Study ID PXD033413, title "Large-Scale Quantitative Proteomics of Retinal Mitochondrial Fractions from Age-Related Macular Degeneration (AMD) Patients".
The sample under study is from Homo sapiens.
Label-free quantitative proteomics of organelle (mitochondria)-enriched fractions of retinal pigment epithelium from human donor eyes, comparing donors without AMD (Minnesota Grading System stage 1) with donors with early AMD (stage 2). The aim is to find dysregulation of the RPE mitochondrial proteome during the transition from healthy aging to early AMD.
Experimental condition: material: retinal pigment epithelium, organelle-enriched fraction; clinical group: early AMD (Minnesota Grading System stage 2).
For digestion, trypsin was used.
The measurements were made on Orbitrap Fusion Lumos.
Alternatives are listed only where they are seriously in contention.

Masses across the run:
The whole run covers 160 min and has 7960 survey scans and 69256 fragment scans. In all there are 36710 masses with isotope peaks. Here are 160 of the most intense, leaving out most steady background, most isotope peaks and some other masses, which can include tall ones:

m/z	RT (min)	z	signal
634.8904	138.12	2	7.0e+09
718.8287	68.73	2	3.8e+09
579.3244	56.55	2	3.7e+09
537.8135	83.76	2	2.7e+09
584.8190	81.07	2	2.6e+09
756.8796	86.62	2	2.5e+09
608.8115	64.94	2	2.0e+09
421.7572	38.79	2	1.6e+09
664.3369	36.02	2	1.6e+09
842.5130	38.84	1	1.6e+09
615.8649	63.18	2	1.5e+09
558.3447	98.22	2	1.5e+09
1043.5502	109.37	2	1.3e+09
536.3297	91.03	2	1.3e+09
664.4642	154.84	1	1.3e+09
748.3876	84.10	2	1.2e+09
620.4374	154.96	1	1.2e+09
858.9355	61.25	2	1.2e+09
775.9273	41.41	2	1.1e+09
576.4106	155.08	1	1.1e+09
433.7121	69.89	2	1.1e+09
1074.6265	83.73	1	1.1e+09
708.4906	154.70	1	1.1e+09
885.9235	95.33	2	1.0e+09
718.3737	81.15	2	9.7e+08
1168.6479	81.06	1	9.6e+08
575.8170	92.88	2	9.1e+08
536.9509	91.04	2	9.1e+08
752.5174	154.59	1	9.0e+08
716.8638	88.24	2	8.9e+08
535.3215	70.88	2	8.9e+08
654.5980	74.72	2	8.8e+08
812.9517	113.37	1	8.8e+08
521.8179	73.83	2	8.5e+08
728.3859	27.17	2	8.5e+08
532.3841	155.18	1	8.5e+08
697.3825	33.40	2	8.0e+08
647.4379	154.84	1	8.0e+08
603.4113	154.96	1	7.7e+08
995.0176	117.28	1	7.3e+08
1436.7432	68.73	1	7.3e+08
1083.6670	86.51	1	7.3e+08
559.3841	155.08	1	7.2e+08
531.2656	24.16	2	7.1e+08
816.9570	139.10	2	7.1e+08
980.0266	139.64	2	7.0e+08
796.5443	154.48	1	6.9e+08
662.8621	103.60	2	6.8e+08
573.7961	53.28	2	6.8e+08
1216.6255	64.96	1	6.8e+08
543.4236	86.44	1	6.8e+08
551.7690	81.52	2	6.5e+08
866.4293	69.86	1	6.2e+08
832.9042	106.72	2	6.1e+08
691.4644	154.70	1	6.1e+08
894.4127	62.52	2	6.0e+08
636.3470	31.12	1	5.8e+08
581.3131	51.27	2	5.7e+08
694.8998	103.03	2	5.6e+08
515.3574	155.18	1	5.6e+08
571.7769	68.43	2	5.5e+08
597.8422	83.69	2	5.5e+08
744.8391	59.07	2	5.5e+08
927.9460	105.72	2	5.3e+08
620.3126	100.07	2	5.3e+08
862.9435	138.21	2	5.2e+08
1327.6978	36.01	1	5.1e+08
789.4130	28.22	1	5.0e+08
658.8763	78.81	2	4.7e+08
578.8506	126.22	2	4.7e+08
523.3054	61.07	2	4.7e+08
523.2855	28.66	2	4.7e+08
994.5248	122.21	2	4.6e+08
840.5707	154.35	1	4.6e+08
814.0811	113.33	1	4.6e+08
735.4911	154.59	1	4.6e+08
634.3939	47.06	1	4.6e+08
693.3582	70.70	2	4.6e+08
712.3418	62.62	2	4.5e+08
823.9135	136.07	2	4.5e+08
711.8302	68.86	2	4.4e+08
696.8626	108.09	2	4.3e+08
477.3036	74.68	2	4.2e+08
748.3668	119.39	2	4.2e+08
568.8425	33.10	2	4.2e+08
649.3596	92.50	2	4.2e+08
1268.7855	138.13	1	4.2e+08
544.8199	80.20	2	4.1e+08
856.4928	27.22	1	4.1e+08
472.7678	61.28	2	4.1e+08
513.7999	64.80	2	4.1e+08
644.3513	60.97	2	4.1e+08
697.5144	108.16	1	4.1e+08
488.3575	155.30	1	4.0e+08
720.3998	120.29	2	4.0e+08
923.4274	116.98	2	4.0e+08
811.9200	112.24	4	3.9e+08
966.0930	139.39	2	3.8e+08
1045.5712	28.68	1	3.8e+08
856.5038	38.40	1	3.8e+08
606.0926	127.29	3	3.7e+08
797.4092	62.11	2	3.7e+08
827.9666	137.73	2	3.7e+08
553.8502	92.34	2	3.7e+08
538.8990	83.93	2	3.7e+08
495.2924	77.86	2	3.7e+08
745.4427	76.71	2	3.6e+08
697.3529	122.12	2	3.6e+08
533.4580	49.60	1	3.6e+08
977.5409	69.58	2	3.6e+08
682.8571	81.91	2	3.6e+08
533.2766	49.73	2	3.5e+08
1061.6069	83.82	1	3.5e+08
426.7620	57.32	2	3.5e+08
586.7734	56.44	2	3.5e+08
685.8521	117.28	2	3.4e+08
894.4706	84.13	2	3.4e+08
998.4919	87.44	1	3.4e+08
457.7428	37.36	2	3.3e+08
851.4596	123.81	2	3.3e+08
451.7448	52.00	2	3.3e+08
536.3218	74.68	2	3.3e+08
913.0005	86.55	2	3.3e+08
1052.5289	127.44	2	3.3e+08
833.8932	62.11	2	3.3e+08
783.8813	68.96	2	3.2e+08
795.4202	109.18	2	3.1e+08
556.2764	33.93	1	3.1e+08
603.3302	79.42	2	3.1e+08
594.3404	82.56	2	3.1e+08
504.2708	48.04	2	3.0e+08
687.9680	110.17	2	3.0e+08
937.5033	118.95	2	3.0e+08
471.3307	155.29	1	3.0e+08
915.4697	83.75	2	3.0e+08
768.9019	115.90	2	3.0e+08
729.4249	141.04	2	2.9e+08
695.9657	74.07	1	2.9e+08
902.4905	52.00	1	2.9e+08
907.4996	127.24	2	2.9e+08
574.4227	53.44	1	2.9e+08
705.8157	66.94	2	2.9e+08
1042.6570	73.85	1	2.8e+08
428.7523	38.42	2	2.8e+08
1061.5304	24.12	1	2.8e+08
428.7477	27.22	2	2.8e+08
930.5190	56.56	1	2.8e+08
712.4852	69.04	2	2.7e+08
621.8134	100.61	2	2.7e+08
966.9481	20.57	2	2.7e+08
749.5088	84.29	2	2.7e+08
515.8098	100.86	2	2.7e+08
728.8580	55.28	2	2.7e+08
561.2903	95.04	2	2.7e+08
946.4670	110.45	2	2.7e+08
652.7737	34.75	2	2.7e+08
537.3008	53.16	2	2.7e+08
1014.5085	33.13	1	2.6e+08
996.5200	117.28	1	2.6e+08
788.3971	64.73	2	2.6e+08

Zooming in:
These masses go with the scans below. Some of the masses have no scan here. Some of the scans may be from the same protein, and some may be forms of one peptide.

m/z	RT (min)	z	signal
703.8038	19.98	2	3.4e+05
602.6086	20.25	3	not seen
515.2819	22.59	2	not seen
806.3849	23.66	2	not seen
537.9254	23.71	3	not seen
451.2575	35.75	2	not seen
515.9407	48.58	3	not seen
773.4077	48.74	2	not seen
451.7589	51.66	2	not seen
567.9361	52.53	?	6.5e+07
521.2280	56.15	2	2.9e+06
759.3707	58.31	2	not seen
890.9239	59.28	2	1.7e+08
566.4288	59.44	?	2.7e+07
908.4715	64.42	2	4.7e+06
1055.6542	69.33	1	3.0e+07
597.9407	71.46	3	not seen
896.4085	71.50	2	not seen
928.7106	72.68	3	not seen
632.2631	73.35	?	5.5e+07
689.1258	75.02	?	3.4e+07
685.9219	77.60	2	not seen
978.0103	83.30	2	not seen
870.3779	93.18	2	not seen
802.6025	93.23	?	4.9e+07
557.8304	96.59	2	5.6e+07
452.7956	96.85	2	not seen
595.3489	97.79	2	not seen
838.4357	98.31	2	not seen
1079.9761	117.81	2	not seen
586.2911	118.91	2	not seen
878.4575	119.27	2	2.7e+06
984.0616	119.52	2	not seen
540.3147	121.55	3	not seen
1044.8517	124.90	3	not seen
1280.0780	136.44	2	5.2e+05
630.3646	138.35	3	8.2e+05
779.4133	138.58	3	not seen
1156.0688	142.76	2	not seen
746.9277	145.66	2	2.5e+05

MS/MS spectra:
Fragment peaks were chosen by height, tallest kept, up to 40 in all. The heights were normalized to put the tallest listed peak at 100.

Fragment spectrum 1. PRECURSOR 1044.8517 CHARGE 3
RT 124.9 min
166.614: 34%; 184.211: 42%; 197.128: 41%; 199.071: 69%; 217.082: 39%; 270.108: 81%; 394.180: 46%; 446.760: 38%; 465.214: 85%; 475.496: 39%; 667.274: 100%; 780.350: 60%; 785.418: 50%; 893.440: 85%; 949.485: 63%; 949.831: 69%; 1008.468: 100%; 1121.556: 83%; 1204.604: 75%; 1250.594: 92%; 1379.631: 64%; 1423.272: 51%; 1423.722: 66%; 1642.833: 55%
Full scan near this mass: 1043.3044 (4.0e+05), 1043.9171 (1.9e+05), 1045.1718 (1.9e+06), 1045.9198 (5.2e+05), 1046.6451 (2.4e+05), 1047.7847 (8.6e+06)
Assigned peaks: 394.180 [y3 +C[Carbamidomethyl]SK] | 465.214 [y4 +A] | 667.274 [y6 +SD] | 780.350 [y7 +L] | 893.440 [y8 +I] | 1008.468 [y9 +D] | 1121.556 [y10 +I] | 1250.594 [y11 +E] | 1379.631 [y12 +E] | 217.082 [b2 +DT] | 199.071 [b2-H2O] | 270.108 [b3-H2O] | 197.128 [int. PV]
Potential peptides: {"DTAPVLEGLKEEEITKEEIDILSDAC[Carbamidomethyl]SK": "90%"}
Source protein: Mitochondrial proton/calcium exchanger protein (LETM1, O95202)

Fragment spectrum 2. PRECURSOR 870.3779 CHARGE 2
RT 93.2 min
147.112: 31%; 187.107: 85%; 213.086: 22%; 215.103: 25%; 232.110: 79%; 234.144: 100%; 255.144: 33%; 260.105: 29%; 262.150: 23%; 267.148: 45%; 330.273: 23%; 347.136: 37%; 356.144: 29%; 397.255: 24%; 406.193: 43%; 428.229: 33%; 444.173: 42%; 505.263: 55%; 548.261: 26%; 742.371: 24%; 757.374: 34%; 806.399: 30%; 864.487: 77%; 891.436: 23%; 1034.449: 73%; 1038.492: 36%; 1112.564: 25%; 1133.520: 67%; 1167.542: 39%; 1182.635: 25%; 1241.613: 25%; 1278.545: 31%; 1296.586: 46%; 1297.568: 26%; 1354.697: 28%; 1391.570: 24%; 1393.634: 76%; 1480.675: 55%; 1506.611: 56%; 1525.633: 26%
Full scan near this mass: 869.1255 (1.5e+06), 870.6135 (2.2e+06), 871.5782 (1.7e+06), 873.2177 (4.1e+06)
Assigned peaks: none
Potential peptides: unassigned

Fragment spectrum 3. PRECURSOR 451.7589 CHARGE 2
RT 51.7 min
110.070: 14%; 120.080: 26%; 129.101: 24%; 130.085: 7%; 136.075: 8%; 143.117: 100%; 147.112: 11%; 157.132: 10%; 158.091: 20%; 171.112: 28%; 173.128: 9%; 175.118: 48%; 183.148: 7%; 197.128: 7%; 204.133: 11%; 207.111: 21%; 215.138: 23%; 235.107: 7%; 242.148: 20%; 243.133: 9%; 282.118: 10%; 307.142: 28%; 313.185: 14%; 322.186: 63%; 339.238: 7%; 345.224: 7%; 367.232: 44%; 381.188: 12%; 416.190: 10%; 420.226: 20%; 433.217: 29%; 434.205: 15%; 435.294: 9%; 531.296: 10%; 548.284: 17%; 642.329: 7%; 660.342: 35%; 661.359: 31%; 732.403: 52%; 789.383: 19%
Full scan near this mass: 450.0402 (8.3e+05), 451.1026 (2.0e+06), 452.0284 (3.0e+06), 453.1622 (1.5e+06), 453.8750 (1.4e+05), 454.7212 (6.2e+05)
Assigned peaks: 147.112 [y1 +K] | 307.142 [y2 +C[Carbamidomethyl]] | 420.226 [y3 +L] | 548.284 [y4 +Q] | 732.403 [y6 +AL] | 171.112 [b2 +GI] | 242.148 [b3 +A] | 129.101 [y1-H2O] | 130.085 [y1-NH3] | 143.117 [a2] | 313.185 [int. ALQ]
Potential peptides: {"GIALQLC[Carbamidomethyl]K": "99%"}
Source protein: Dehydrogenase/reductase SDR family member 1 (DHRS1, Q96LJ7)

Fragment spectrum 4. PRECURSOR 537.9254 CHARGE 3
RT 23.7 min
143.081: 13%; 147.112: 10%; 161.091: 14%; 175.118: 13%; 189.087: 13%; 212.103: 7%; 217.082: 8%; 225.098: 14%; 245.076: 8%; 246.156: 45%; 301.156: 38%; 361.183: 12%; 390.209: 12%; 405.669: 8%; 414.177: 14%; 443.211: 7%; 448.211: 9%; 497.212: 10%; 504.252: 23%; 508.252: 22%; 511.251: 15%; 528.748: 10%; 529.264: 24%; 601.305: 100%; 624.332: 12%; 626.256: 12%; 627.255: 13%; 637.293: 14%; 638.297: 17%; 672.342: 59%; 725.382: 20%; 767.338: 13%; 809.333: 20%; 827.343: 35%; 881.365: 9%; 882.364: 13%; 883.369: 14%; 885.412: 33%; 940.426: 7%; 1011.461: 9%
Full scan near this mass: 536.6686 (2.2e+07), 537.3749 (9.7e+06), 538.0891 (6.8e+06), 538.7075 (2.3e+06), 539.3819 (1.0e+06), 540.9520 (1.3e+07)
Assigned peaks: 175.118 [y1 +R] | 390.209 [y4 +AGS] | 504.252 [y5 +N] | 601.305 [y6 +P] | 301.156 [y6(2+)] | 672.342 [y7 +A] | 827.343 [b7] | 414.177 [b7(2+)] | 940.426 [b8 +I] | 1011.461 [b9 +A] | 809.333 [b7-H2O] | 638.297 [b12-H2O(2+)] | 212.103 [int. PN]
Potential peptides: {"SNIHC[Carbamidomethyl]NTIAPNAGSR": "90%"}
Source protein: Peroxisomal multifunctional enzyme type 2 (HSD17B4, P51659)

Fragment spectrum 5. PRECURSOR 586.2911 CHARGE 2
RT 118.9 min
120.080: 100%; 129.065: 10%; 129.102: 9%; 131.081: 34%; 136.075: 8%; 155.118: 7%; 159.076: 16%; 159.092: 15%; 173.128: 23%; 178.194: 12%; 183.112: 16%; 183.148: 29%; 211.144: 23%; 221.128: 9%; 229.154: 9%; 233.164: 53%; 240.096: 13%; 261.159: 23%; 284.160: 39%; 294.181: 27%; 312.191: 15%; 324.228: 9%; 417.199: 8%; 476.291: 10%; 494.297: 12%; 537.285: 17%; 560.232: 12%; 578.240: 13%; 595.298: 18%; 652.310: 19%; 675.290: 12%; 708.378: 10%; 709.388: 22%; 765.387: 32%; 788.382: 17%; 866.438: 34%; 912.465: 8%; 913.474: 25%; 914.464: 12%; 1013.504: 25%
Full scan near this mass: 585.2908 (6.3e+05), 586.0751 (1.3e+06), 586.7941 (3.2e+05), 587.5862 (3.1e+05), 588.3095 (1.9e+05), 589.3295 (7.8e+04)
Assigned peaks: 294.181 [y2 +FK] | 537.285 [y4 +GW] | 652.310 [y5 +D] | 765.387 [y6 +L] | 866.438 [y7 +T] | 1013.504 [y8 +F] | 159.076 [b2 +SA] | 129.102 [y1-H2O] | 131.081 [a2] | 120.080 [immonium F] | 159.092 [immonium W]
Potential peptides: {"SAFTLDGWFK": "99%"}
Source protein: Malonate--CoA ligase ACSF3, mitochondrial (ACSF3, Q4G176)

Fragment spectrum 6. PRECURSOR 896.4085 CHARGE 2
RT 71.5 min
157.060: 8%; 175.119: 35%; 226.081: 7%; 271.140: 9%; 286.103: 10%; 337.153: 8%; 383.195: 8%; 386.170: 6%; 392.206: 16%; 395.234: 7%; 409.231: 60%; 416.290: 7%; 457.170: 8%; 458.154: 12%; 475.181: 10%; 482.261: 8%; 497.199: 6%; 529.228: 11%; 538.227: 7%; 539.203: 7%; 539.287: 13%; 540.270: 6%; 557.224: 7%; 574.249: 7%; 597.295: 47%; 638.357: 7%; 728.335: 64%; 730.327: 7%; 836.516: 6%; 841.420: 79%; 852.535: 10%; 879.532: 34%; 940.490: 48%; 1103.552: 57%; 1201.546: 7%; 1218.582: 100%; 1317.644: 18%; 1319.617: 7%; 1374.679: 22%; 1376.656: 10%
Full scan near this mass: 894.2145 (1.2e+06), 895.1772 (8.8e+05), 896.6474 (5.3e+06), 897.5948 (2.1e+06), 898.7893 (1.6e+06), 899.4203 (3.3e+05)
Assigned peaks: 175.119 [y1 +R] | 409.231 [y3 +PH] | 540.270 [y4 +M] | 597.295 [y5 +G] | 728.335 [y6 +M] | 841.420 [y7 +I] | 940.490 [y8 +V] | 1103.552 [y9 +Y] | 1218.582 [y10 +D] | 1317.644 [y11 +V] | 1374.679 [y12 +G] | 475.181 [b5] | 574.249 [b6 +V] | 392.206 [y3-NH3] | 1201.546 [y10-NH3] | 157.060 [b2-H2O] | 286.103 [b3-H2O] | 457.170 [b5-H2O] | 458.154 [b5-NH3] | 557.224 [b6-NH3] | 271.140 [int. NGV] | 386.170 [int. NGVD]
Potential peptides: {"SSENGVDYVIMGMPHR": "99%"}
Source protein: 2-oxoglutarate dehydrogenase complex component E1 (OGDH, Q02218)

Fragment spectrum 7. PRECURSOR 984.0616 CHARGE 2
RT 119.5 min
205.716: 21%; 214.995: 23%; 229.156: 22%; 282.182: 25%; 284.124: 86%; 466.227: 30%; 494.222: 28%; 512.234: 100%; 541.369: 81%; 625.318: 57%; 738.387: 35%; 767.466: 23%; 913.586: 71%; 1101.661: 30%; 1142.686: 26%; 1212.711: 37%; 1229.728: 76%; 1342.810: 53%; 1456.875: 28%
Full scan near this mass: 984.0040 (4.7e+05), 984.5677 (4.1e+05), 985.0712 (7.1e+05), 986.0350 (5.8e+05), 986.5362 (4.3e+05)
Assigned peaks: 541.369 [y5] | 913.586 [y8 +PFK] | 1101.661 [y10 +ST] | 1229.728 [y11 +Q] | 1342.810 [y12 +I] | 284.124 [b3 +PAD] | 512.234 [b5 +LD] | 625.318 [b6 +L] | 494.222 [b5-H2O] | 282.182 [int. PLA]
Potential peptides: {"PADLDLIQSTPFKPLALK": "90%"}
Source protein: Mitochondrial fission factor (MFF, Q9GZY8)

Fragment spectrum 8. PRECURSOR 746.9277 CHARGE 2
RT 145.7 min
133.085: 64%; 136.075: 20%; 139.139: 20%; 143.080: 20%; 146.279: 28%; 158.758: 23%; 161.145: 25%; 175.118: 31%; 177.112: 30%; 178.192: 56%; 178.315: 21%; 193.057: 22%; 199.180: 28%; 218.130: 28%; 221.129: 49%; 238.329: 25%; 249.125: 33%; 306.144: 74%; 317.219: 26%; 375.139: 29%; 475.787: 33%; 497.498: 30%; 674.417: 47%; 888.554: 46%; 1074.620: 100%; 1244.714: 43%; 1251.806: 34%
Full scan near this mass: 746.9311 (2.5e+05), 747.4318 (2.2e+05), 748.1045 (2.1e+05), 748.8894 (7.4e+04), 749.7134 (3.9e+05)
Assigned peaks: 175.118 [y1 +R] | 674.417 [y6] | 888.554 [y8 +TL] | 1074.620 [y9 +W] | 1244.714 [y11 +GI] | 249.125 [b2 +TF] | 306.144 [b3 +G] | 221.129 [a2]
Potential peptides: {"TFGIWTLLSSVIR": "99%"}
Source protein: Ergosterol biosynthetic protein 28 homolog (ERG28, Q9UKR5)

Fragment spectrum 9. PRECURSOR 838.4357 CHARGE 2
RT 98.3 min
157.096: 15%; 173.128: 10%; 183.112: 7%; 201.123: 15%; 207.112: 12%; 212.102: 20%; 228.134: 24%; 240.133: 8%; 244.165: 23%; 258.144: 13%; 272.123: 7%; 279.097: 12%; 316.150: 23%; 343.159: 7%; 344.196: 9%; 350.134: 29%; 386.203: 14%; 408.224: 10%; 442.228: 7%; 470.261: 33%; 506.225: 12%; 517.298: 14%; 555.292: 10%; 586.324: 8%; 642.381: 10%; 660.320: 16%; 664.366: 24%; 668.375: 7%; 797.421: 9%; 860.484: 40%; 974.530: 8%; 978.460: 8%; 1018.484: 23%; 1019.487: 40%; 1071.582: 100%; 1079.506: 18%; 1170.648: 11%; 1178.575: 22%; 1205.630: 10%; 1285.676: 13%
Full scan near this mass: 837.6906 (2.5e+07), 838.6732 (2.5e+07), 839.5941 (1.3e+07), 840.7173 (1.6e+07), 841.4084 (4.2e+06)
Assigned peaks: 517.298 [y4] | 664.366 [y5 +F] | 860.484 [y7 +PV] | 974.530 [y8 +N] | 1071.582 [y9 +P] | 1170.648 [y10 +V] | 1285.676 [y11 +D] | 157.096 [b2 +GV] | 228.134 [b3 +A] | 506.225 [b5 +YD] | 258.144 [y2-NH3] | 386.203 [y3-H2O] | 212.102 [int. PN] | 279.097 [int. YD] | 344.196 [int. PVF] | 350.134 [int. AYD] | 408.224 [int. VPNP] | 555.292 [int. PNPVF] | 586.324 [int. PVFLE] | 668.375 [int. PNPVFL]
Potential peptides: {"GVAYDVPNPVFLEQK": "99%"}
Source protein: Lanosterol 14-alpha demethylase (CYP51A1, Q16850)

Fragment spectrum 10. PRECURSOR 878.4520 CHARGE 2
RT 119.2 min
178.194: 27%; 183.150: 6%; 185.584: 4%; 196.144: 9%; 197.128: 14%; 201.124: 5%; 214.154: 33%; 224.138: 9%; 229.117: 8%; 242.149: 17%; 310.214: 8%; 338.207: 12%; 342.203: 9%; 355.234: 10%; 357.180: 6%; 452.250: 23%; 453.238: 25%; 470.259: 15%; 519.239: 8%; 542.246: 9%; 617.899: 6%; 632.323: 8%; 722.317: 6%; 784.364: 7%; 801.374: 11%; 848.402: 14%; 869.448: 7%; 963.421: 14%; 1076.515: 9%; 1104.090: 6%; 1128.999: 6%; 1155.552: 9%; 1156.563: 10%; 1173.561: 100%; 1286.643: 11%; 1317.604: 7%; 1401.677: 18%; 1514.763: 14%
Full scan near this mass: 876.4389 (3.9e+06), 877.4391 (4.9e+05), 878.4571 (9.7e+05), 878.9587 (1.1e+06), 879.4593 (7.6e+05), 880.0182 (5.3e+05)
Assigned peaks: 519.239 [y4] | 632.323 [y5 +L] | 848.402 [y7 +TD] | 963.421 [y8 +D] | 1076.515 [y9 +L] | 1173.561 [y10 +P] | 1286.643 [y11 +L] | 1401.677 [y12 +D] | 1514.763 [y13 +L] | 242.149 [b2 +QL] | 355.234 [b3 +L] | 470.259 [b4 +D] | 1155.552 [y10-H2O] | 224.138 [b2-H2O] | 338.207 [b3-NH3] | 452.250 [b4-H2O] | 453.238 [b4-NH3] | 214.154 [a2] | 869.448 [precursor-H2O(2+)] | 201.124 [int. LD-CO] | 229.117 [int. LD] | 342.203 [int. LLD] | 542.246 [int. PLDTD] | 1156.563 [y10-H2O isotope]
Potential peptides: {"QLLDLPLDTDLENEK": "99%"}
Source protein: Centromere/kinetochore protein zw10 homolog (ZW10, O43264)

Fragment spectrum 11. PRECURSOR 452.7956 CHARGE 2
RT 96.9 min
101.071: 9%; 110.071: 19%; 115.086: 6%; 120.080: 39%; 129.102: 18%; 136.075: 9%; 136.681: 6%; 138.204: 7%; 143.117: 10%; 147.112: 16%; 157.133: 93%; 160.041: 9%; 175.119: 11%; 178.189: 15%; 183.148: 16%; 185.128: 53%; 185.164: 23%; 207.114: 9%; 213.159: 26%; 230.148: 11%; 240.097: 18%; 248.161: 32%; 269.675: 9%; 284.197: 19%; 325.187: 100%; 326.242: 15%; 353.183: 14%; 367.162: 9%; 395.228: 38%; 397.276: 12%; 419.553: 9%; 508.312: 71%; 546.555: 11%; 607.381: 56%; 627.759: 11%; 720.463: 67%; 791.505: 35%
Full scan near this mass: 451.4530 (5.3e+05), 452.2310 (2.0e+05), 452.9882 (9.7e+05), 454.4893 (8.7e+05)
Assigned peaks: 147.112 [y1 +K] | 248.161 [y2 +T] | 395.228 [y3 +F] | 508.312 [y4 +L] | 607.381 [y5 +V] | 720.463 [y6 +I] | 791.505 [y7 +A] | 185.128 [b2 +LA] | 397.276 [b4 +IV] | 129.102 [y1-H2O] | 230.148 [y2-H2O] | 157.133 [a2] | 185.164 [int. IV-CO] | 213.159 [int. IV] | 284.197 [int. AIV] | 326.242 [int. IVL] | 120.080 [immonium F]
Potential peptides: {"LAIVLFTK": "99%"}
Source protein: Retinol dehydrogenase 13 (RDH13, Q8NBN7)

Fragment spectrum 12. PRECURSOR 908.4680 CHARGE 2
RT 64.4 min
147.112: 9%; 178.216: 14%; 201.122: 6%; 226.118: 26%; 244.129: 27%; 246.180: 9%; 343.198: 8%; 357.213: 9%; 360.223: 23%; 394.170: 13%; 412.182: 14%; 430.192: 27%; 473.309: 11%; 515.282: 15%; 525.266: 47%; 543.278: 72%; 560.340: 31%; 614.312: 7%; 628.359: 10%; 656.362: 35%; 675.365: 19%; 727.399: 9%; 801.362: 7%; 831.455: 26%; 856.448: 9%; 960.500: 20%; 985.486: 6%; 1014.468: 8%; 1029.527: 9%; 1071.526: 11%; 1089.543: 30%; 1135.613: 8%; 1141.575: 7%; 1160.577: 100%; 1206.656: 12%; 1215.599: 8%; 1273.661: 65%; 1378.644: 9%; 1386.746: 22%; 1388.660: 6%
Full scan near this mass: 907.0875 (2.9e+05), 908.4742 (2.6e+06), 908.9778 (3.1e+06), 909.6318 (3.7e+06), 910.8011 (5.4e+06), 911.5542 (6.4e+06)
Assigned peaks: 147.112 [y1 +K] | 246.180 [y2 +V] | 360.223 [y3 +N] | 473.309 [y4 +L] | 560.340 [y5 +S] | 675.365 [y6 +D] | 831.455 [y8 +GV] | 960.500 [y9 +E] | 1089.543 [y10 +E] | 1160.577 [y11 +A] | 1273.661 [y12 +I] | 1386.746 [y13 +L] | 430.192 [b4] | 543.278 [b5 +L] | 656.362 [b6 +I] | 727.399 [b7 +A] | 856.448 [b8 +E] | 985.486 [b9 +E] | 1141.575 [b11 +GV] | 343.198 [y3-NH3] | 1071.526 [y10-H2O] | 412.182 [b4-H2O] | 525.266 [b5-H2O] | 515.282 [a5] | 201.122 [int. SL] | 244.129 [int. DK] | 357.213 [int. DKL]
Potential peptides: {"ADDKLIAEEGVDSLNVK": "99%"}
Source protein: Mitochondrial proton/calcium exchanger protein (LETM1, O95202)

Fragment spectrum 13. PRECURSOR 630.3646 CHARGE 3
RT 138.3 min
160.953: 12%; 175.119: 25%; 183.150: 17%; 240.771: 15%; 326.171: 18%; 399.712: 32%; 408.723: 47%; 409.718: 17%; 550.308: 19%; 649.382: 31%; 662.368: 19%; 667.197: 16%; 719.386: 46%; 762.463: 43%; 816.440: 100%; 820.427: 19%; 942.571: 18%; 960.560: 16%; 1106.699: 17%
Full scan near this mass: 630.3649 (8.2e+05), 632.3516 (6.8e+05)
Assigned peaks: 175.119 [y1 +R] | 662.368 [y5] | 719.386 [y6 +G] | 816.440 [y7 +P] | 408.723 [y7(2+)] | 550.308 [b4] | 649.382 [b5 +V] | 762.463 [b6 +L] | 960.560 [b8 +PT] | 399.712 [y7-H2O(2+)] | 942.571 [b8-H2O]
Potential peptides: {"LWLHVLPTLPGTLC[Carbamidomethyl]LR": "99%"}
Source protein: Inhibin beta E chain (INHBE, P58166)

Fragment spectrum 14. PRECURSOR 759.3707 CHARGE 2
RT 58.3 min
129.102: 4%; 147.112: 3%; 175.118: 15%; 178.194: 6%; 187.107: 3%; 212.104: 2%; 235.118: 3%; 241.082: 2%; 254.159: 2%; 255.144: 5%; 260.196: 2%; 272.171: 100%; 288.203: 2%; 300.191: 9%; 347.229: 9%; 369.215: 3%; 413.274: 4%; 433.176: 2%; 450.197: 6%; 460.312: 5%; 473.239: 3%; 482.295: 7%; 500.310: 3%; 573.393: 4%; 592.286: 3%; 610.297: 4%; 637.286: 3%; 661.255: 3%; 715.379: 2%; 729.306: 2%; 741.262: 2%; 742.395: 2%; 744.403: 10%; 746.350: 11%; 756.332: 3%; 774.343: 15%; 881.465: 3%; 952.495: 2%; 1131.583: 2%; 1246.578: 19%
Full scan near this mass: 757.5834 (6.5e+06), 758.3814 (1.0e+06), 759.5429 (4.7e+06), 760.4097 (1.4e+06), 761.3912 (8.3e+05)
Assigned peaks: 175.118 [y1 +R] | 272.171 [y2 +P] | 744.403 [y6] | 881.465 [y7 +H] | 952.495 [y8 +A] | 637.286 [b6] | 774.343 [b7 +H] | 1246.578 [b11] | 254.159 [y2-H2O] | 255.144 [y2-NH3] | 756.332 [b7-H2O] | 746.350 [a7] | 235.118 [int. HP] | 473.239 [int. PLFD]
Potential peptides: {"LSDSYAHPLFDPR": "90%"}
Source protein: Rod outer segment membrane protein 1 (ROM1, Q03395)

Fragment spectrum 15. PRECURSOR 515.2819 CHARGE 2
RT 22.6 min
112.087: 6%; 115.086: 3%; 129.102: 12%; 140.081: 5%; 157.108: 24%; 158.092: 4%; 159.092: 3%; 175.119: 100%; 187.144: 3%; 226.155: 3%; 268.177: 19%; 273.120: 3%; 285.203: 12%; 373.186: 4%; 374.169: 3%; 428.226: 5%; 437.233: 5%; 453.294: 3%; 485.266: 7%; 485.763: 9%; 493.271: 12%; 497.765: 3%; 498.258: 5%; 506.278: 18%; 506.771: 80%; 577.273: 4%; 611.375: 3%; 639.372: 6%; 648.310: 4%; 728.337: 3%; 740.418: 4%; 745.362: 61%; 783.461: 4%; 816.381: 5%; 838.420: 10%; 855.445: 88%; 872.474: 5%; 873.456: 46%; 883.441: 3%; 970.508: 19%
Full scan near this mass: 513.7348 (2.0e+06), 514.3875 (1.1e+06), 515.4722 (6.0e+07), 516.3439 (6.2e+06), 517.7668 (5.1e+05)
Assigned peaks: 175.119 [y1 +R] | 577.273 [y4 +WTD] | 648.310 [y5 +A] | 745.362 [y6 +P] | 373.186 [y6(2+)] | 873.456 [y7 +K] | 437.233 [y7(2+)] | 285.203 [b2 +RK] | 453.294 [b4 +PA] | 639.372 [b5 +W] | 740.418 [b6 +T] | 855.445 [b7 +D] | 428.226 [b7(2+)] | 157.108 [y1-H2O] | 158.092 [y1-NH3] | 273.120 [y2-NH3] | 374.169 [y3-NH3] | 728.337 [y6-NH3] | 268.177 [b2-NH3] | 838.420 [b7-NH3] | 611.375 [a5] | 506.278 [precursor-H2O(2+)] | 506.771 [precursor-NH3(2+)] | 226.155 [int. KP] | 112.087 [immonium R-NH3] | 159.092 [immonium W]
Potential peptides: {"RKPAWTDR": "99%"}
Source protein: Inositol polyphosphate 5-phosphatase K (INPP5K, Q9BT40) (or a close relative)

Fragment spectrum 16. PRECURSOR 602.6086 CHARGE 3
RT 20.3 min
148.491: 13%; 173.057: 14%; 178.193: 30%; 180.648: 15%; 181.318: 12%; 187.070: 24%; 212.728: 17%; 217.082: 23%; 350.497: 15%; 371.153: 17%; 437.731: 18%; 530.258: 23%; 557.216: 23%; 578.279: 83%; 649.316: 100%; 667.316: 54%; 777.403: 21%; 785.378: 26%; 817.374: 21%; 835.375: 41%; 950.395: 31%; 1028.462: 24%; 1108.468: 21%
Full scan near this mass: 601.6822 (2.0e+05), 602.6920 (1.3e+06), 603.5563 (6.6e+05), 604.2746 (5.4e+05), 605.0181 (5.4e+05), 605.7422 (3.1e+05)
Assigned peaks: 578.279 [y6] | 649.316 [y7 +A] | 835.375 [y9 +GE] | 950.395 [y10 +N[Deamidated]] | 1108.468 [y12 +SA] | 530.258 [b6] | 785.378 [b9 +APS] | 1028.462 [b12 +AN[Deamidated]G] | 817.374 [y9-H2O] | 173.057 [int. N[Deamidated]G] | 187.070 [int. DA] | 217.082 [int. TD] | 371.153 [int. DAPS] | 557.216 [int. PSAN[Deamidated]GE]
Potential peptides: {"KAGGTDAPSAN[Deamidated]GEAGGESTK": "90%"}
Source protein: DnaJ homolog subfamily B member 12 (DNAJB12, Q9NXW2)

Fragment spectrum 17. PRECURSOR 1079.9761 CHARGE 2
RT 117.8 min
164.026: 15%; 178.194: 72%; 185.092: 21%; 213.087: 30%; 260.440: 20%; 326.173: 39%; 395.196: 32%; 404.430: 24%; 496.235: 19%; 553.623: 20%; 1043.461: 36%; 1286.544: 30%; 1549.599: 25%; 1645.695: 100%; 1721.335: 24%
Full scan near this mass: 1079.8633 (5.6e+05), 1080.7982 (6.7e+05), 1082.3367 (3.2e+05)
Assigned peaks: 1043.461 [y8] | 1286.544 [y10 +NE] | 1645.695 [y13 +PFD] | 213.087 [b2 +DP] | 326.173 [b3 +L] | 395.196 [b4-H2O] | 496.235 [b5-H2O] | 185.092 [a2]
Potential peptides: {"DPLSTPFDNEFYNGLC[Carbamidomethyl]NR": "90%"}
Source protein: Complement component C9 (C9, P02748)

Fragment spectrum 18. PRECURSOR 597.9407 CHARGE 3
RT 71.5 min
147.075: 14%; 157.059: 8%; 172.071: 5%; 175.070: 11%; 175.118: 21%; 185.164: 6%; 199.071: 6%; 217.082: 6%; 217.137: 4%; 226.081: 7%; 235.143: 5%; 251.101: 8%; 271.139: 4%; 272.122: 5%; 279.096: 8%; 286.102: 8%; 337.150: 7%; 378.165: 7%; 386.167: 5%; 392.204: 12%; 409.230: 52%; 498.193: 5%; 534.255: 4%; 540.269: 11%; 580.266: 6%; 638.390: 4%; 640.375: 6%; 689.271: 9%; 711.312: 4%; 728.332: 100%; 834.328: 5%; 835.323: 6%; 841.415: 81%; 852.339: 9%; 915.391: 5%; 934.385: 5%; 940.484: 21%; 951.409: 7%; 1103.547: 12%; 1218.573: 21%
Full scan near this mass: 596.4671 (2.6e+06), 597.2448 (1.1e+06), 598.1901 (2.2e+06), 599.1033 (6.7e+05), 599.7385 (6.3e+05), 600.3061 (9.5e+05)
The same neutral mass as scan 6, in a different charge state and at about the same time. Shared peaks include scan 6's y1, y3, y4, y6, y7, y8, y9 and y10.
Assigned peaks: 175.118 [y1 +R] | 409.230 [y3 +PH] | 540.269 [y4 +M] | 728.332 [y6 +MG] | 841.415 [y7 +I] | 940.484 [y8 +V] | 1103.547 [y9 +Y] | 1218.573 [y10 +D] | 175.070 [b2 +SS] | 689.271 [b7] | 852.339 [b8 +Y] | 951.409 [b9 +V] | 392.204 [y3-NH3] | 580.266 [y5-NH3] | 711.312 [y6-NH3] | 157.059 [b2-H2O] | 286.102 [b3-H2O] | 834.328 [b8-H2O] | 934.385 [b9-NH3] | 147.075 [a2] | 172.071 [int. NG] | 199.071 [int. SE-H2O] | 217.082 [int. SE] | 251.101 [int. DY-CO] | 271.139 [int. NGV] | 272.122 [int. GVD] | 279.096 [int. DY] | 378.165 [int. VDY] | 386.167 [int. NGVD]
Potential peptides: {"SSENGVDYVIMGMPHR": "99%"}
Source protein: 2-oxoglutarate dehydrogenase complex component E1 (OGDH, Q02218)

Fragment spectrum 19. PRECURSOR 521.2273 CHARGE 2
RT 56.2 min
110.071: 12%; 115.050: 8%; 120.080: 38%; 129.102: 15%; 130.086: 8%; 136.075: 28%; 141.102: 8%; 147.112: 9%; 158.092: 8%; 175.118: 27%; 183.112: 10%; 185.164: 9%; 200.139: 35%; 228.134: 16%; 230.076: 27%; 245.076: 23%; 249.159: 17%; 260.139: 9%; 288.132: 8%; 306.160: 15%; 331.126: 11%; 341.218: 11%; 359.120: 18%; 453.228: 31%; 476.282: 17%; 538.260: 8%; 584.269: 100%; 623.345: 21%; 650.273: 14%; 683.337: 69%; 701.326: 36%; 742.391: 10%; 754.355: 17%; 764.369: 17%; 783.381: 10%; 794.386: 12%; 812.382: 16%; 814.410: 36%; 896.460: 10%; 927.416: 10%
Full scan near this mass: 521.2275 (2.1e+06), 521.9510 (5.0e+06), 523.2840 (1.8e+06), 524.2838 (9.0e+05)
Assigned peaks: 175.118 [y1 +R] | 306.160 [y2 +M] | 453.228 [y3 +F] | 584.269 [y4 +M] | 683.337 [y5 +V] | 812.382 [y6 +E] | 115.050 [b2 +GG] | 230.076 [b3 +D] | 359.120 [b4 +E] | 158.092 [y1-NH3] | 331.126 [a4] | 245.076 [int. DE] | 120.080 [immonium F]
Potential peptides: {"GGDEVMFMR": "99%"}
Source protein: Translocation protein SEC63 homolog (SEC63, Q9UGP8)
Apparently also in the isolation window: NLLYEYAR (2+, m/z 521.27): 228.134 [b2] | 341.218 [b3] | 538.260 [y4] | 701.326 [y5] | 814.410 [y6]

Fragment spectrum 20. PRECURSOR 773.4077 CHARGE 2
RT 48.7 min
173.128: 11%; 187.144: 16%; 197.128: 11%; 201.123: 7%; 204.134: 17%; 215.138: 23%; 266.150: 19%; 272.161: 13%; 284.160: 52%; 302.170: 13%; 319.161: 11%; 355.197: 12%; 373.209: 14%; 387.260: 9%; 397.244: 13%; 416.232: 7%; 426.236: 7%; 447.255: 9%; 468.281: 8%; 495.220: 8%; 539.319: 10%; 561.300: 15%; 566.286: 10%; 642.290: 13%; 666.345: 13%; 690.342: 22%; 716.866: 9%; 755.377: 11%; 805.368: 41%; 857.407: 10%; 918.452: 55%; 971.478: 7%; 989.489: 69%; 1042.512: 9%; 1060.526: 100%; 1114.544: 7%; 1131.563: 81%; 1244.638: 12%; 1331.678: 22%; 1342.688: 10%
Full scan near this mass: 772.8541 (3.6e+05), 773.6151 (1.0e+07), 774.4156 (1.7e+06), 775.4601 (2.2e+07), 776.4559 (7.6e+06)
Assigned peaks: 204.134 [y2 +GK] | 319.161 [y3 +D] | 447.255 [y4 +K] | 561.300 [y5 +N] | 690.342 [y6 +E] | 805.368 [y7 +D] | 918.452 [y8 +L] | 989.489 [y9 +A] | 1060.526 [y10 +A] | 1131.563 [y11 +A] | 566.286 [y11(2+)] | 1244.638 [y12 +L] | 1331.678 [y13 +S] | 666.345 [y13(2+)] | 716.866 [y14(2+) +T] | 215.138 [b2 +LT] | 302.170 [b3 +S] | 1342.688 [b13] | 971.478 [y9-H2O] | 1042.512 [y10-H2O] | 1114.544 [y11-NH3] | 197.128 [b2-H2O] | 284.160 [b3-H2O] | 397.244 [b4-H2O] | 468.281 [b5-H2O] | 539.319 [b6-H2O] | 187.144 [a2] | 173.128 [int. SL-CO] | 201.123 [int. SL] | 272.161 [int. SLA] | 373.209 [int. TSLA]
Potential peptides: {"LTSLAAALDENKDGK": "99%"}
Source protein: Mitochondrial proton/calcium exchanger protein (LETM1, O95202)

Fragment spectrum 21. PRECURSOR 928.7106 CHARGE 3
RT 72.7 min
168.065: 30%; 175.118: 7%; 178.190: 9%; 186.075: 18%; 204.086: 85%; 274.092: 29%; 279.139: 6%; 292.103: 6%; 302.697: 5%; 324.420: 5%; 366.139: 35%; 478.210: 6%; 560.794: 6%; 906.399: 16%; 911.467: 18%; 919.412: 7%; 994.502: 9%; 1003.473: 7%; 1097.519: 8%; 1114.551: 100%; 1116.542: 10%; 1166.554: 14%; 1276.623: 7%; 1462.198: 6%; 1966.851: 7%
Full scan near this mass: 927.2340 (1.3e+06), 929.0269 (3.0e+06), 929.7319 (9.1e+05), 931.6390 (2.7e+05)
Assigned peaks: none
Potential peptides: no peptide assigned

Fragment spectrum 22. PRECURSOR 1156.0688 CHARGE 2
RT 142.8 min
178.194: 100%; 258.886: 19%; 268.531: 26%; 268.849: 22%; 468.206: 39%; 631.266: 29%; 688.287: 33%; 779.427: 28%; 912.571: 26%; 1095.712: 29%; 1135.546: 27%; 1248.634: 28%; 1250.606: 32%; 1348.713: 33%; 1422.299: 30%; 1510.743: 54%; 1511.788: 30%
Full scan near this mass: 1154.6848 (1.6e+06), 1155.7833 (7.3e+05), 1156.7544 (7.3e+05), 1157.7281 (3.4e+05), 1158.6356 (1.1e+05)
Assigned peaks: 1135.546 [y10] | 1248.634 [y11 +I] | 1510.743 [y13 +YV] | 468.206 [b4] | 631.266 [b5 +Y] | 688.287 [b6 +G]
Potential peptides: {"[Gln->pyro-Glu]-QQLDYGIYVINQAGDTIFNR": "90%"}
Source protein: Beta-1,4-galactosyltransferase 1 (B4GALT1, P15291)

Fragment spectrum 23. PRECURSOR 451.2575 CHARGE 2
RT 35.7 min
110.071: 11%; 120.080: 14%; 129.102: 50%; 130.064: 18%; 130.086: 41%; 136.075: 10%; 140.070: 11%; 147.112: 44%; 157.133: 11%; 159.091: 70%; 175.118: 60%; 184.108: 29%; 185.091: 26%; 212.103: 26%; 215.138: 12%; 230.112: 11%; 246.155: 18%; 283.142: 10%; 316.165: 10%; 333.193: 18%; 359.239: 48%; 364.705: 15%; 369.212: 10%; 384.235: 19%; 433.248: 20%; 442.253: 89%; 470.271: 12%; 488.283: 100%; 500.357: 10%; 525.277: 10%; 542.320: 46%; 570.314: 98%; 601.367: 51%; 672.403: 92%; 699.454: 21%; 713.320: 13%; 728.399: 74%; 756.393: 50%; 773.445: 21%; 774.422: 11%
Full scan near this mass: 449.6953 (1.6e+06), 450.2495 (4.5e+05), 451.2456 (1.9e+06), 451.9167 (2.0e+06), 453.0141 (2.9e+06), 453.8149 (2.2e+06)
Assigned peaks: 175.118 [y1 +R] | 246.155 [y2 +A] | 359.239 [y3 +L] | 488.283 [y4 +E] | 601.367 [y5 +L] | 672.403 [y6 +A] | 773.445 [y7 +T] | 230.112 [b2 +QT] | 470.271 [y4-H2O] | 212.103 [b2-H2O] | 283.142 [b3-H2O] | 442.253 [precursor-H2O(2+)]
Potential peptides: {"QTALELAR": "99%"}
Source protein: Retinol dehydrogenase 13 (RDH13, Q8NBN7)

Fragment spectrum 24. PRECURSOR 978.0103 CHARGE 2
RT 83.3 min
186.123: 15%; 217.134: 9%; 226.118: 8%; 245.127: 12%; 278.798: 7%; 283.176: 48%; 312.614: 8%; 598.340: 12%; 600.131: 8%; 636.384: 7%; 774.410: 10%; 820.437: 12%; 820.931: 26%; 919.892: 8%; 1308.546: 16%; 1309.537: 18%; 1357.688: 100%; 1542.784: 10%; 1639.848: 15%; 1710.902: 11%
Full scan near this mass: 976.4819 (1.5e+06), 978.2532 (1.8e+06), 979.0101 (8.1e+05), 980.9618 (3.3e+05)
Assigned peaks: 1357.688 [y11] | 1542.784 [y13 +GK] | 1639.848 [y14 +P] | 820.437 [y14(2+)] | 1710.902 [y15 +A] | 245.127 [b2 +FP] | 598.340 [b6] | 217.134 [a2] | 186.123 [int. GK] | 226.118 [int. APG] | 283.176 [int. PGK]
Potential peptides: {"FPAPGKPGNYQYTVFLR": "90%"}
Source protein: Translocation protein SEC63 homolog (SEC63, Q9UGP8)

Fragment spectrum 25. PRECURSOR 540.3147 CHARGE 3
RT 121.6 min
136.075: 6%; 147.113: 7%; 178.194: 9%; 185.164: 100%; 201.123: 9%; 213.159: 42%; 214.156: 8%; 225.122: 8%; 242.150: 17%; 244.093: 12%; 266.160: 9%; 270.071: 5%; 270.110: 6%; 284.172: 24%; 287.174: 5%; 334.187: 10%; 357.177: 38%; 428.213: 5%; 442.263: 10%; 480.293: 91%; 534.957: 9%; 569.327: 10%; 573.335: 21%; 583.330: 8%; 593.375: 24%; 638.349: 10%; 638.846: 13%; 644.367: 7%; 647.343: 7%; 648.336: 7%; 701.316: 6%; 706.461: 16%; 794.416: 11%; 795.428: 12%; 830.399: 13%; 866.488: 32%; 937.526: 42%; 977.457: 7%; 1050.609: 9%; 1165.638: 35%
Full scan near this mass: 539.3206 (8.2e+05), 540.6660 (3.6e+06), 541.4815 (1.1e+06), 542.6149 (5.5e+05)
Assigned peaks: 147.113 [y1 +K] | 284.172 [y2 +H] | 480.293 [y4 +PV] | 593.375 [y5 +L] | 706.461 [y6 +L] | 866.488 [y7 +C[Carbamidomethyl]] | 937.526 [y8 +A] | 1050.609 [y9 +I] | 1165.638 [y10 +D] | 213.159 [b2 +VI] | 569.327 [b5 +IQD] | 266.160 [y2-H2O] | 638.349 [y11-H2O(2+)] | 185.164 [a2] | 214.156 [int. IQ-CO] | 242.150 [int. IQ] | 244.093 [int. QD] | 334.187 [int. PVH] | 357.177 [int. IQD] | 428.213 [int. QDIA] | 638.846 [y11-H2O(2+) isotope]
Potential peptides: {"VIIQDIAC[Carbamidomethyl]LLPVHK": "99%"}
Source protein: GATOR2 complex protein WDR59 (WDR59, Q6PJI9)

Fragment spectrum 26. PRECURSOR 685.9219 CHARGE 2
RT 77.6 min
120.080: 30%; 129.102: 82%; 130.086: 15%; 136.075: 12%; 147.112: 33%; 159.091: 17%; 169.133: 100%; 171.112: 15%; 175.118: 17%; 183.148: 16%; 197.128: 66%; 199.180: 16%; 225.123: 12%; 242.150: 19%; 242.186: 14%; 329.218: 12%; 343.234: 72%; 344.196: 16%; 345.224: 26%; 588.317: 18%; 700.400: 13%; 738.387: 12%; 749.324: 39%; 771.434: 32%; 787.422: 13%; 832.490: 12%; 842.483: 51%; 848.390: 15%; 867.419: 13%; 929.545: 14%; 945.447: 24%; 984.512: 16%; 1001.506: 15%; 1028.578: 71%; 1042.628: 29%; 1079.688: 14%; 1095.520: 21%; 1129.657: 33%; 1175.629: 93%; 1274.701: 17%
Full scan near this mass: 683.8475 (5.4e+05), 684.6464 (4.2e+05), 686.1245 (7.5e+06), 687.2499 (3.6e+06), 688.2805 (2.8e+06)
Assigned peaks: 147.112 [y1 +K] | 343.234 [y3 +PV] | 832.490 [y7] | 1042.628 [y9 +PI] | 1129.657 [y10 +S] | 242.186 [b2 +KL] | 329.218 [b3 +S] | 929.545 [b8] | 129.102 [y1-H2O] | 130.086 [y1-NH3] | 700.400 [int. PIYNLV] | 136.075 [immonium Y]
Potential peptides: {"KLSPIYNLVPVK": "99%"}
Source protein: Complement component C9 (C9, P02748)

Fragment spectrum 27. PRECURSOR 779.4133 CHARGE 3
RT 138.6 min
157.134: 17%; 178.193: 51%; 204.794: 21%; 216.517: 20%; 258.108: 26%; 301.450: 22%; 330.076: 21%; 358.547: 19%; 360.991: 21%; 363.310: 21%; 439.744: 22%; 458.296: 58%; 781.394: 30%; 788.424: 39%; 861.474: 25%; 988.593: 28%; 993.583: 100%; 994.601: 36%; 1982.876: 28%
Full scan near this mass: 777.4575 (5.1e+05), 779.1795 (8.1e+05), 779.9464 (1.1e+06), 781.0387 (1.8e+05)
Assigned peaks: none
Potential peptides: no reliable match

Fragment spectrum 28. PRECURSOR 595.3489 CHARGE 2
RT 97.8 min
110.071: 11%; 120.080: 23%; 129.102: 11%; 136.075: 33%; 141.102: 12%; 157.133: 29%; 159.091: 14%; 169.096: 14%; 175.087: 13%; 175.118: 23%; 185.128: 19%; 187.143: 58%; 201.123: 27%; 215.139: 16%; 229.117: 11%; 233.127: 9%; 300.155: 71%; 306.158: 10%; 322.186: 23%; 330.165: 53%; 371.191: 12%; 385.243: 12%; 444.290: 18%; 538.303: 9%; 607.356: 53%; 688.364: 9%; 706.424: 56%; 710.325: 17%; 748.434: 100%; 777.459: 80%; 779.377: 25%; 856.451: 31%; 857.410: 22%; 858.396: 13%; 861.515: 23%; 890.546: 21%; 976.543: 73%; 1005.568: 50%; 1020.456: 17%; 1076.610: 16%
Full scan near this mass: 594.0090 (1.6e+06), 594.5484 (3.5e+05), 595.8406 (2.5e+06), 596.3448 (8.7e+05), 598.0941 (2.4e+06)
Assigned peaks: none
Potential peptides: no peptide assigned

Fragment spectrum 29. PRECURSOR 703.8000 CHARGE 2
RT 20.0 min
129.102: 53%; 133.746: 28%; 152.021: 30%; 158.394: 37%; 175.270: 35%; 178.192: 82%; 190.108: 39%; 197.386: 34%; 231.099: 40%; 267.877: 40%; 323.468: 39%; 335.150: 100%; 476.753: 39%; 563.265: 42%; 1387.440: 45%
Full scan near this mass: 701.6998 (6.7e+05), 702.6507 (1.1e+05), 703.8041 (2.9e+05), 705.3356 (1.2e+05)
Assigned peaks: 335.150 [y2 +C[Carbamidomethyl]R] | 563.265 [y4 +ID] | 231.099 [b2 +TE]
Potential peptides: {"TESSGSASHIDC[Carbamidomethyl]R": "70%"}
Source protein: Complement component C9 (C9, P02748), if the peptide is right

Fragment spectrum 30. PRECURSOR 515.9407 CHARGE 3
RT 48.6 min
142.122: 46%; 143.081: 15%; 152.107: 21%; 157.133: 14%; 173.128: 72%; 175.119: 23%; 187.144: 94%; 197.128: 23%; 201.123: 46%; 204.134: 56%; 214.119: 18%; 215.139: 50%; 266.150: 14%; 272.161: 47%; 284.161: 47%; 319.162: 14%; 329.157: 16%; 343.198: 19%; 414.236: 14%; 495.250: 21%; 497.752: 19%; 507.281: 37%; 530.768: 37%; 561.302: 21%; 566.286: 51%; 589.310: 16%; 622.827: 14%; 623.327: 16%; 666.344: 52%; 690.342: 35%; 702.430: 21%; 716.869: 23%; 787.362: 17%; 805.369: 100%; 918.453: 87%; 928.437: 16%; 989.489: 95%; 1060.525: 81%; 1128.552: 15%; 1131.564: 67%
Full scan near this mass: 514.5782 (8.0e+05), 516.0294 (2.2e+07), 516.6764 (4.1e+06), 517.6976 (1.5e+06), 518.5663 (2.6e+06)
The same neutral mass as scan 20, at another charge and at about the same time. The peaks in common include scan 20's y7, y8, y9, y10, y11, y11(2+), y13(2+) and y14(2+).
Assigned peaks: 204.134 [y2 +GK] | 319.162 [y3 +D] | 561.302 [y5 +NK] | 690.342 [y6 +E] | 805.369 [y7 +D] | 918.453 [y8 +L] | 989.489 [y9 +A] | 495.250 [y9(2+)] | 1060.525 [y10 +A] | 530.768 [y10(2+)] | 1131.564 [y11 +A] | 566.286 [y11(2+)] | 622.827 [y12(2+) +L] | 666.344 [y13(2+) +S] | 716.869 [y14(2+) +T] | 215.139 [b2 +LT] | 787.362 [y7-H2O] | 197.128 [b2-H2O] | 284.161 [b3-H2O] | 187.144 [a2] | 143.081 [int. AA] | 173.128 [int. SL-CO] | 201.123 [int. SL] | 214.119 [int. AAA] | 272.161 [int. SLA] | 343.198 [int. SLAA] | 623.327 [y12(2+) isotope]
Potential peptides: {"LTSLAAALDENKDGK": "99%"}
Source protein: Mitochondrial proton/calcium exchanger protein (LETM1, O95202)

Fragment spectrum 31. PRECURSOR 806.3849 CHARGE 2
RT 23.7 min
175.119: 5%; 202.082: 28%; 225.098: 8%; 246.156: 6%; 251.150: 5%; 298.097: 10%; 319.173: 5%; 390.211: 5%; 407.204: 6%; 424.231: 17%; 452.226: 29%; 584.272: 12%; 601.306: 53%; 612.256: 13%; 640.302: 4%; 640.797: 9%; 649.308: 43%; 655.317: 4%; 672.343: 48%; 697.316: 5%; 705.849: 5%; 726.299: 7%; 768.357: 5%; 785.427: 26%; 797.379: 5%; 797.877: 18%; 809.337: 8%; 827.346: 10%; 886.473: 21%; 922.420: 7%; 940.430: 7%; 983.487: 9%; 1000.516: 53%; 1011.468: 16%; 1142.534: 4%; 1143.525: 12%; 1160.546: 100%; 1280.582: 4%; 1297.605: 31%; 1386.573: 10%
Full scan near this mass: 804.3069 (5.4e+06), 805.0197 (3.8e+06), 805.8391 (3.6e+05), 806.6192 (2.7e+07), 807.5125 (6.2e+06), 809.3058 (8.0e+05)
The same neutral mass as scan 4, at another charge and at about the same time. The peaks in common include that scan's b7, b8, b9, y1, y4, y6 and y7.
Assigned peaks: 175.119 [y1 +R] | 319.173 [y3 +GS] | 390.211 [y4 +A] | 601.306 [y6 +PN] | 672.343 [y7 +A] | 785.427 [y8 +I] | 886.473 [y9 +T] | 1000.516 [y10 +N] | 1160.546 [y11 +C[Carbamidomethyl]] | 1297.605 [y12 +H] | 649.308 [y12(2+)] | 705.849 [y13(2+) +I] | 202.082 [b2 +SN] | 452.226 [b4 +IH] | 612.256 [b5 +C[Carbamidomethyl]] | 726.299 [b6 +N] | 827.346 [b7 +T] | 940.430 [b8 +I] | 1011.468 [b9 +A] | 655.317 [y7-NH3] | 983.487 [y10-NH3] | 1142.534 [y11-H2O] | 1143.525 [y11-NH3] | 1280.582 [y12-NH3] | 640.302 [y12-H2O(2+)] | 640.797 [y12-NH3(2+)] | 809.337 [b7-H2O] | 922.420 [b8-H2O] | 424.231 [a4] | 797.379 [precursor-H2O(2+)] | 797.877 [precursor-NH3(2+)] | 251.150 [int. IH] | 298.097 [int. HC[Carbamidomethyl]]
Potential peptides: {"SNIHC[Carbamidomethyl]NTIAPNAGSR": "99%"}
Source protein: Peroxisomal multifunctional enzyme type 2 (HSD17B4, P51659)

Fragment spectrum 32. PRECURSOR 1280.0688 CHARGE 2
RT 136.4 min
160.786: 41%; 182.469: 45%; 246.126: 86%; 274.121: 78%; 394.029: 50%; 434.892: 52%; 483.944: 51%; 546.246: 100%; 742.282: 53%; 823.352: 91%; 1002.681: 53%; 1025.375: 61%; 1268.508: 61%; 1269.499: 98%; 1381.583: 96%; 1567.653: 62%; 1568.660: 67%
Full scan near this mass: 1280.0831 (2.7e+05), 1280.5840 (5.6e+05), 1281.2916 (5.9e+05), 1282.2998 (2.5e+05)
Assigned peaks: 546.246 [y4] | 823.352 [y6 +YN] | 1268.508 [y10] | 1381.583 [y11 +L] | 1567.653 [y12 +W] | 274.121 [b2 +C[Carbamidomethyl]I] | 246.126 [a2] | 1568.660 [y12 isotope]
Potential peptides: {"C[Carbamidomethyl]IVQSYLQWLQDSDYNPNC[Carbamidomethyl]R": "90%"}
Source protein: Zinc finger protein-like 1 (ZFPL1, O95159)

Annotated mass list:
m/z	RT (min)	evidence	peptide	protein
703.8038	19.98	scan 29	TESSGSASHIDC[Carbamidomethyl]R (uncertain)	C9, if the peptide is right
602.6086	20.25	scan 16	KAGGTDAPSAN[Deamidated]GEAGGESTK	DNAJB12
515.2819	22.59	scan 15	RKPAWTDR	INPP5K (or a close relative)
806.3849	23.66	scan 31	SNIHC[Carbamidomethyl]NTIAPNAGSR	HSD17B4
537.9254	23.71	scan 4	SNIHC[Carbamidomethyl]NTIAPNAGSR	HSD17B4
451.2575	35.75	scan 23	QTALELAR	RDH13
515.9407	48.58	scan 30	LTSLAAALDENKDGK	LETM1
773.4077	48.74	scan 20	LTSLAAALDENKDGK	LETM1
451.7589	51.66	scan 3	GIALQLC[Carbamidomethyl]K	DHRS1
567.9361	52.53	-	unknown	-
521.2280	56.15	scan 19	GGDEVMFMR	SEC63
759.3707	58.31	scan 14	LSDSYAHPLFDPR	ROM1
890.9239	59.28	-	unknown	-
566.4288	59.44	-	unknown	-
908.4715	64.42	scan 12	ADDKLIAEEGVDSLNVK	LETM1
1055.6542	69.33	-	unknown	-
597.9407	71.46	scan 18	SSENGVDYVIMGMPHR	OGDH
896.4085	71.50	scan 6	SSENGVDYVIMGMPHR	OGDH
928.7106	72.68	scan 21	unknown	-
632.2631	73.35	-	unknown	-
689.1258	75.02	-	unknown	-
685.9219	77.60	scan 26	KLSPIYNLVPVK	C9
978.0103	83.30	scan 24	FPAPGKPGNYQYTVFLR	SEC63
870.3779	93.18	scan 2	unknown	-
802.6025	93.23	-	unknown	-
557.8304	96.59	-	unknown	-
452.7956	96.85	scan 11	LAIVLFTK	RDH13
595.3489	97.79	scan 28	unknown	-
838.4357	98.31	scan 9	GVAYDVPNPVFLEQK	CYP51A1
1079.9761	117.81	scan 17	DPLSTPFDNEFYNGLC[Carbamidomethyl]NR	C9
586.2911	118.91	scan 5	SAFTLDGWFK	ACSF3
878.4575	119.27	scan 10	QLLDLPLDTDLENEK	ZW10
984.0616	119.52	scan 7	PADLDLIQSTPFKPLALK	MFF
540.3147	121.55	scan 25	VIIQDIAC[Carbamidomethyl]LLPVHK	WDR59
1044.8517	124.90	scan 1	DTAPVLEGLKEEEITKEEIDILSDAC[Carbamidomethyl]SK	LETM1
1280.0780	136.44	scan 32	C[Carbamidomethyl]IVQSYLQWLQDSDYNPNC[Carbamidomethyl]R	ZFPL1
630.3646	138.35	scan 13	LWLHVLPTLPGTLC[Carbamidomethyl]LR	INHBE
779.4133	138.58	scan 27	unknown	-
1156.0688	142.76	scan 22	[Gln->pyro-Glu]-QQLDYGIYVINQAGDTIFNR	B4GALT1
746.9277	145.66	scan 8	TFGIWTLLSSVIR	ERG28

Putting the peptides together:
- Scans 1, 12, 20 and 30: 3 peptides of Mitochondrial proton/calcium exchanger protein (LETM1, O95202). These scans cover residues 357-373, 527-554 and 668-682 of its 739 residues.
- Scans 11 and 23: 2 peptides of Retinol dehydrogenase 13 (RDH13, Q8NBN7). These scans cover residues 53-60 and 205-212 of its 331 residues.
- Scans 17 and 26: 2 peptides of Complement component C9 (C9, P02748). These scans cover residues 166-183 and 472-483 of its 559 residues. Scan 29 may belong here too.
- Scans 19 and 24: 2 peptides of Translocation protein SEC63 homolog (SEC63, Q9UGP8). These scans cover residues 136-144 and 683-699 of its 760 residues.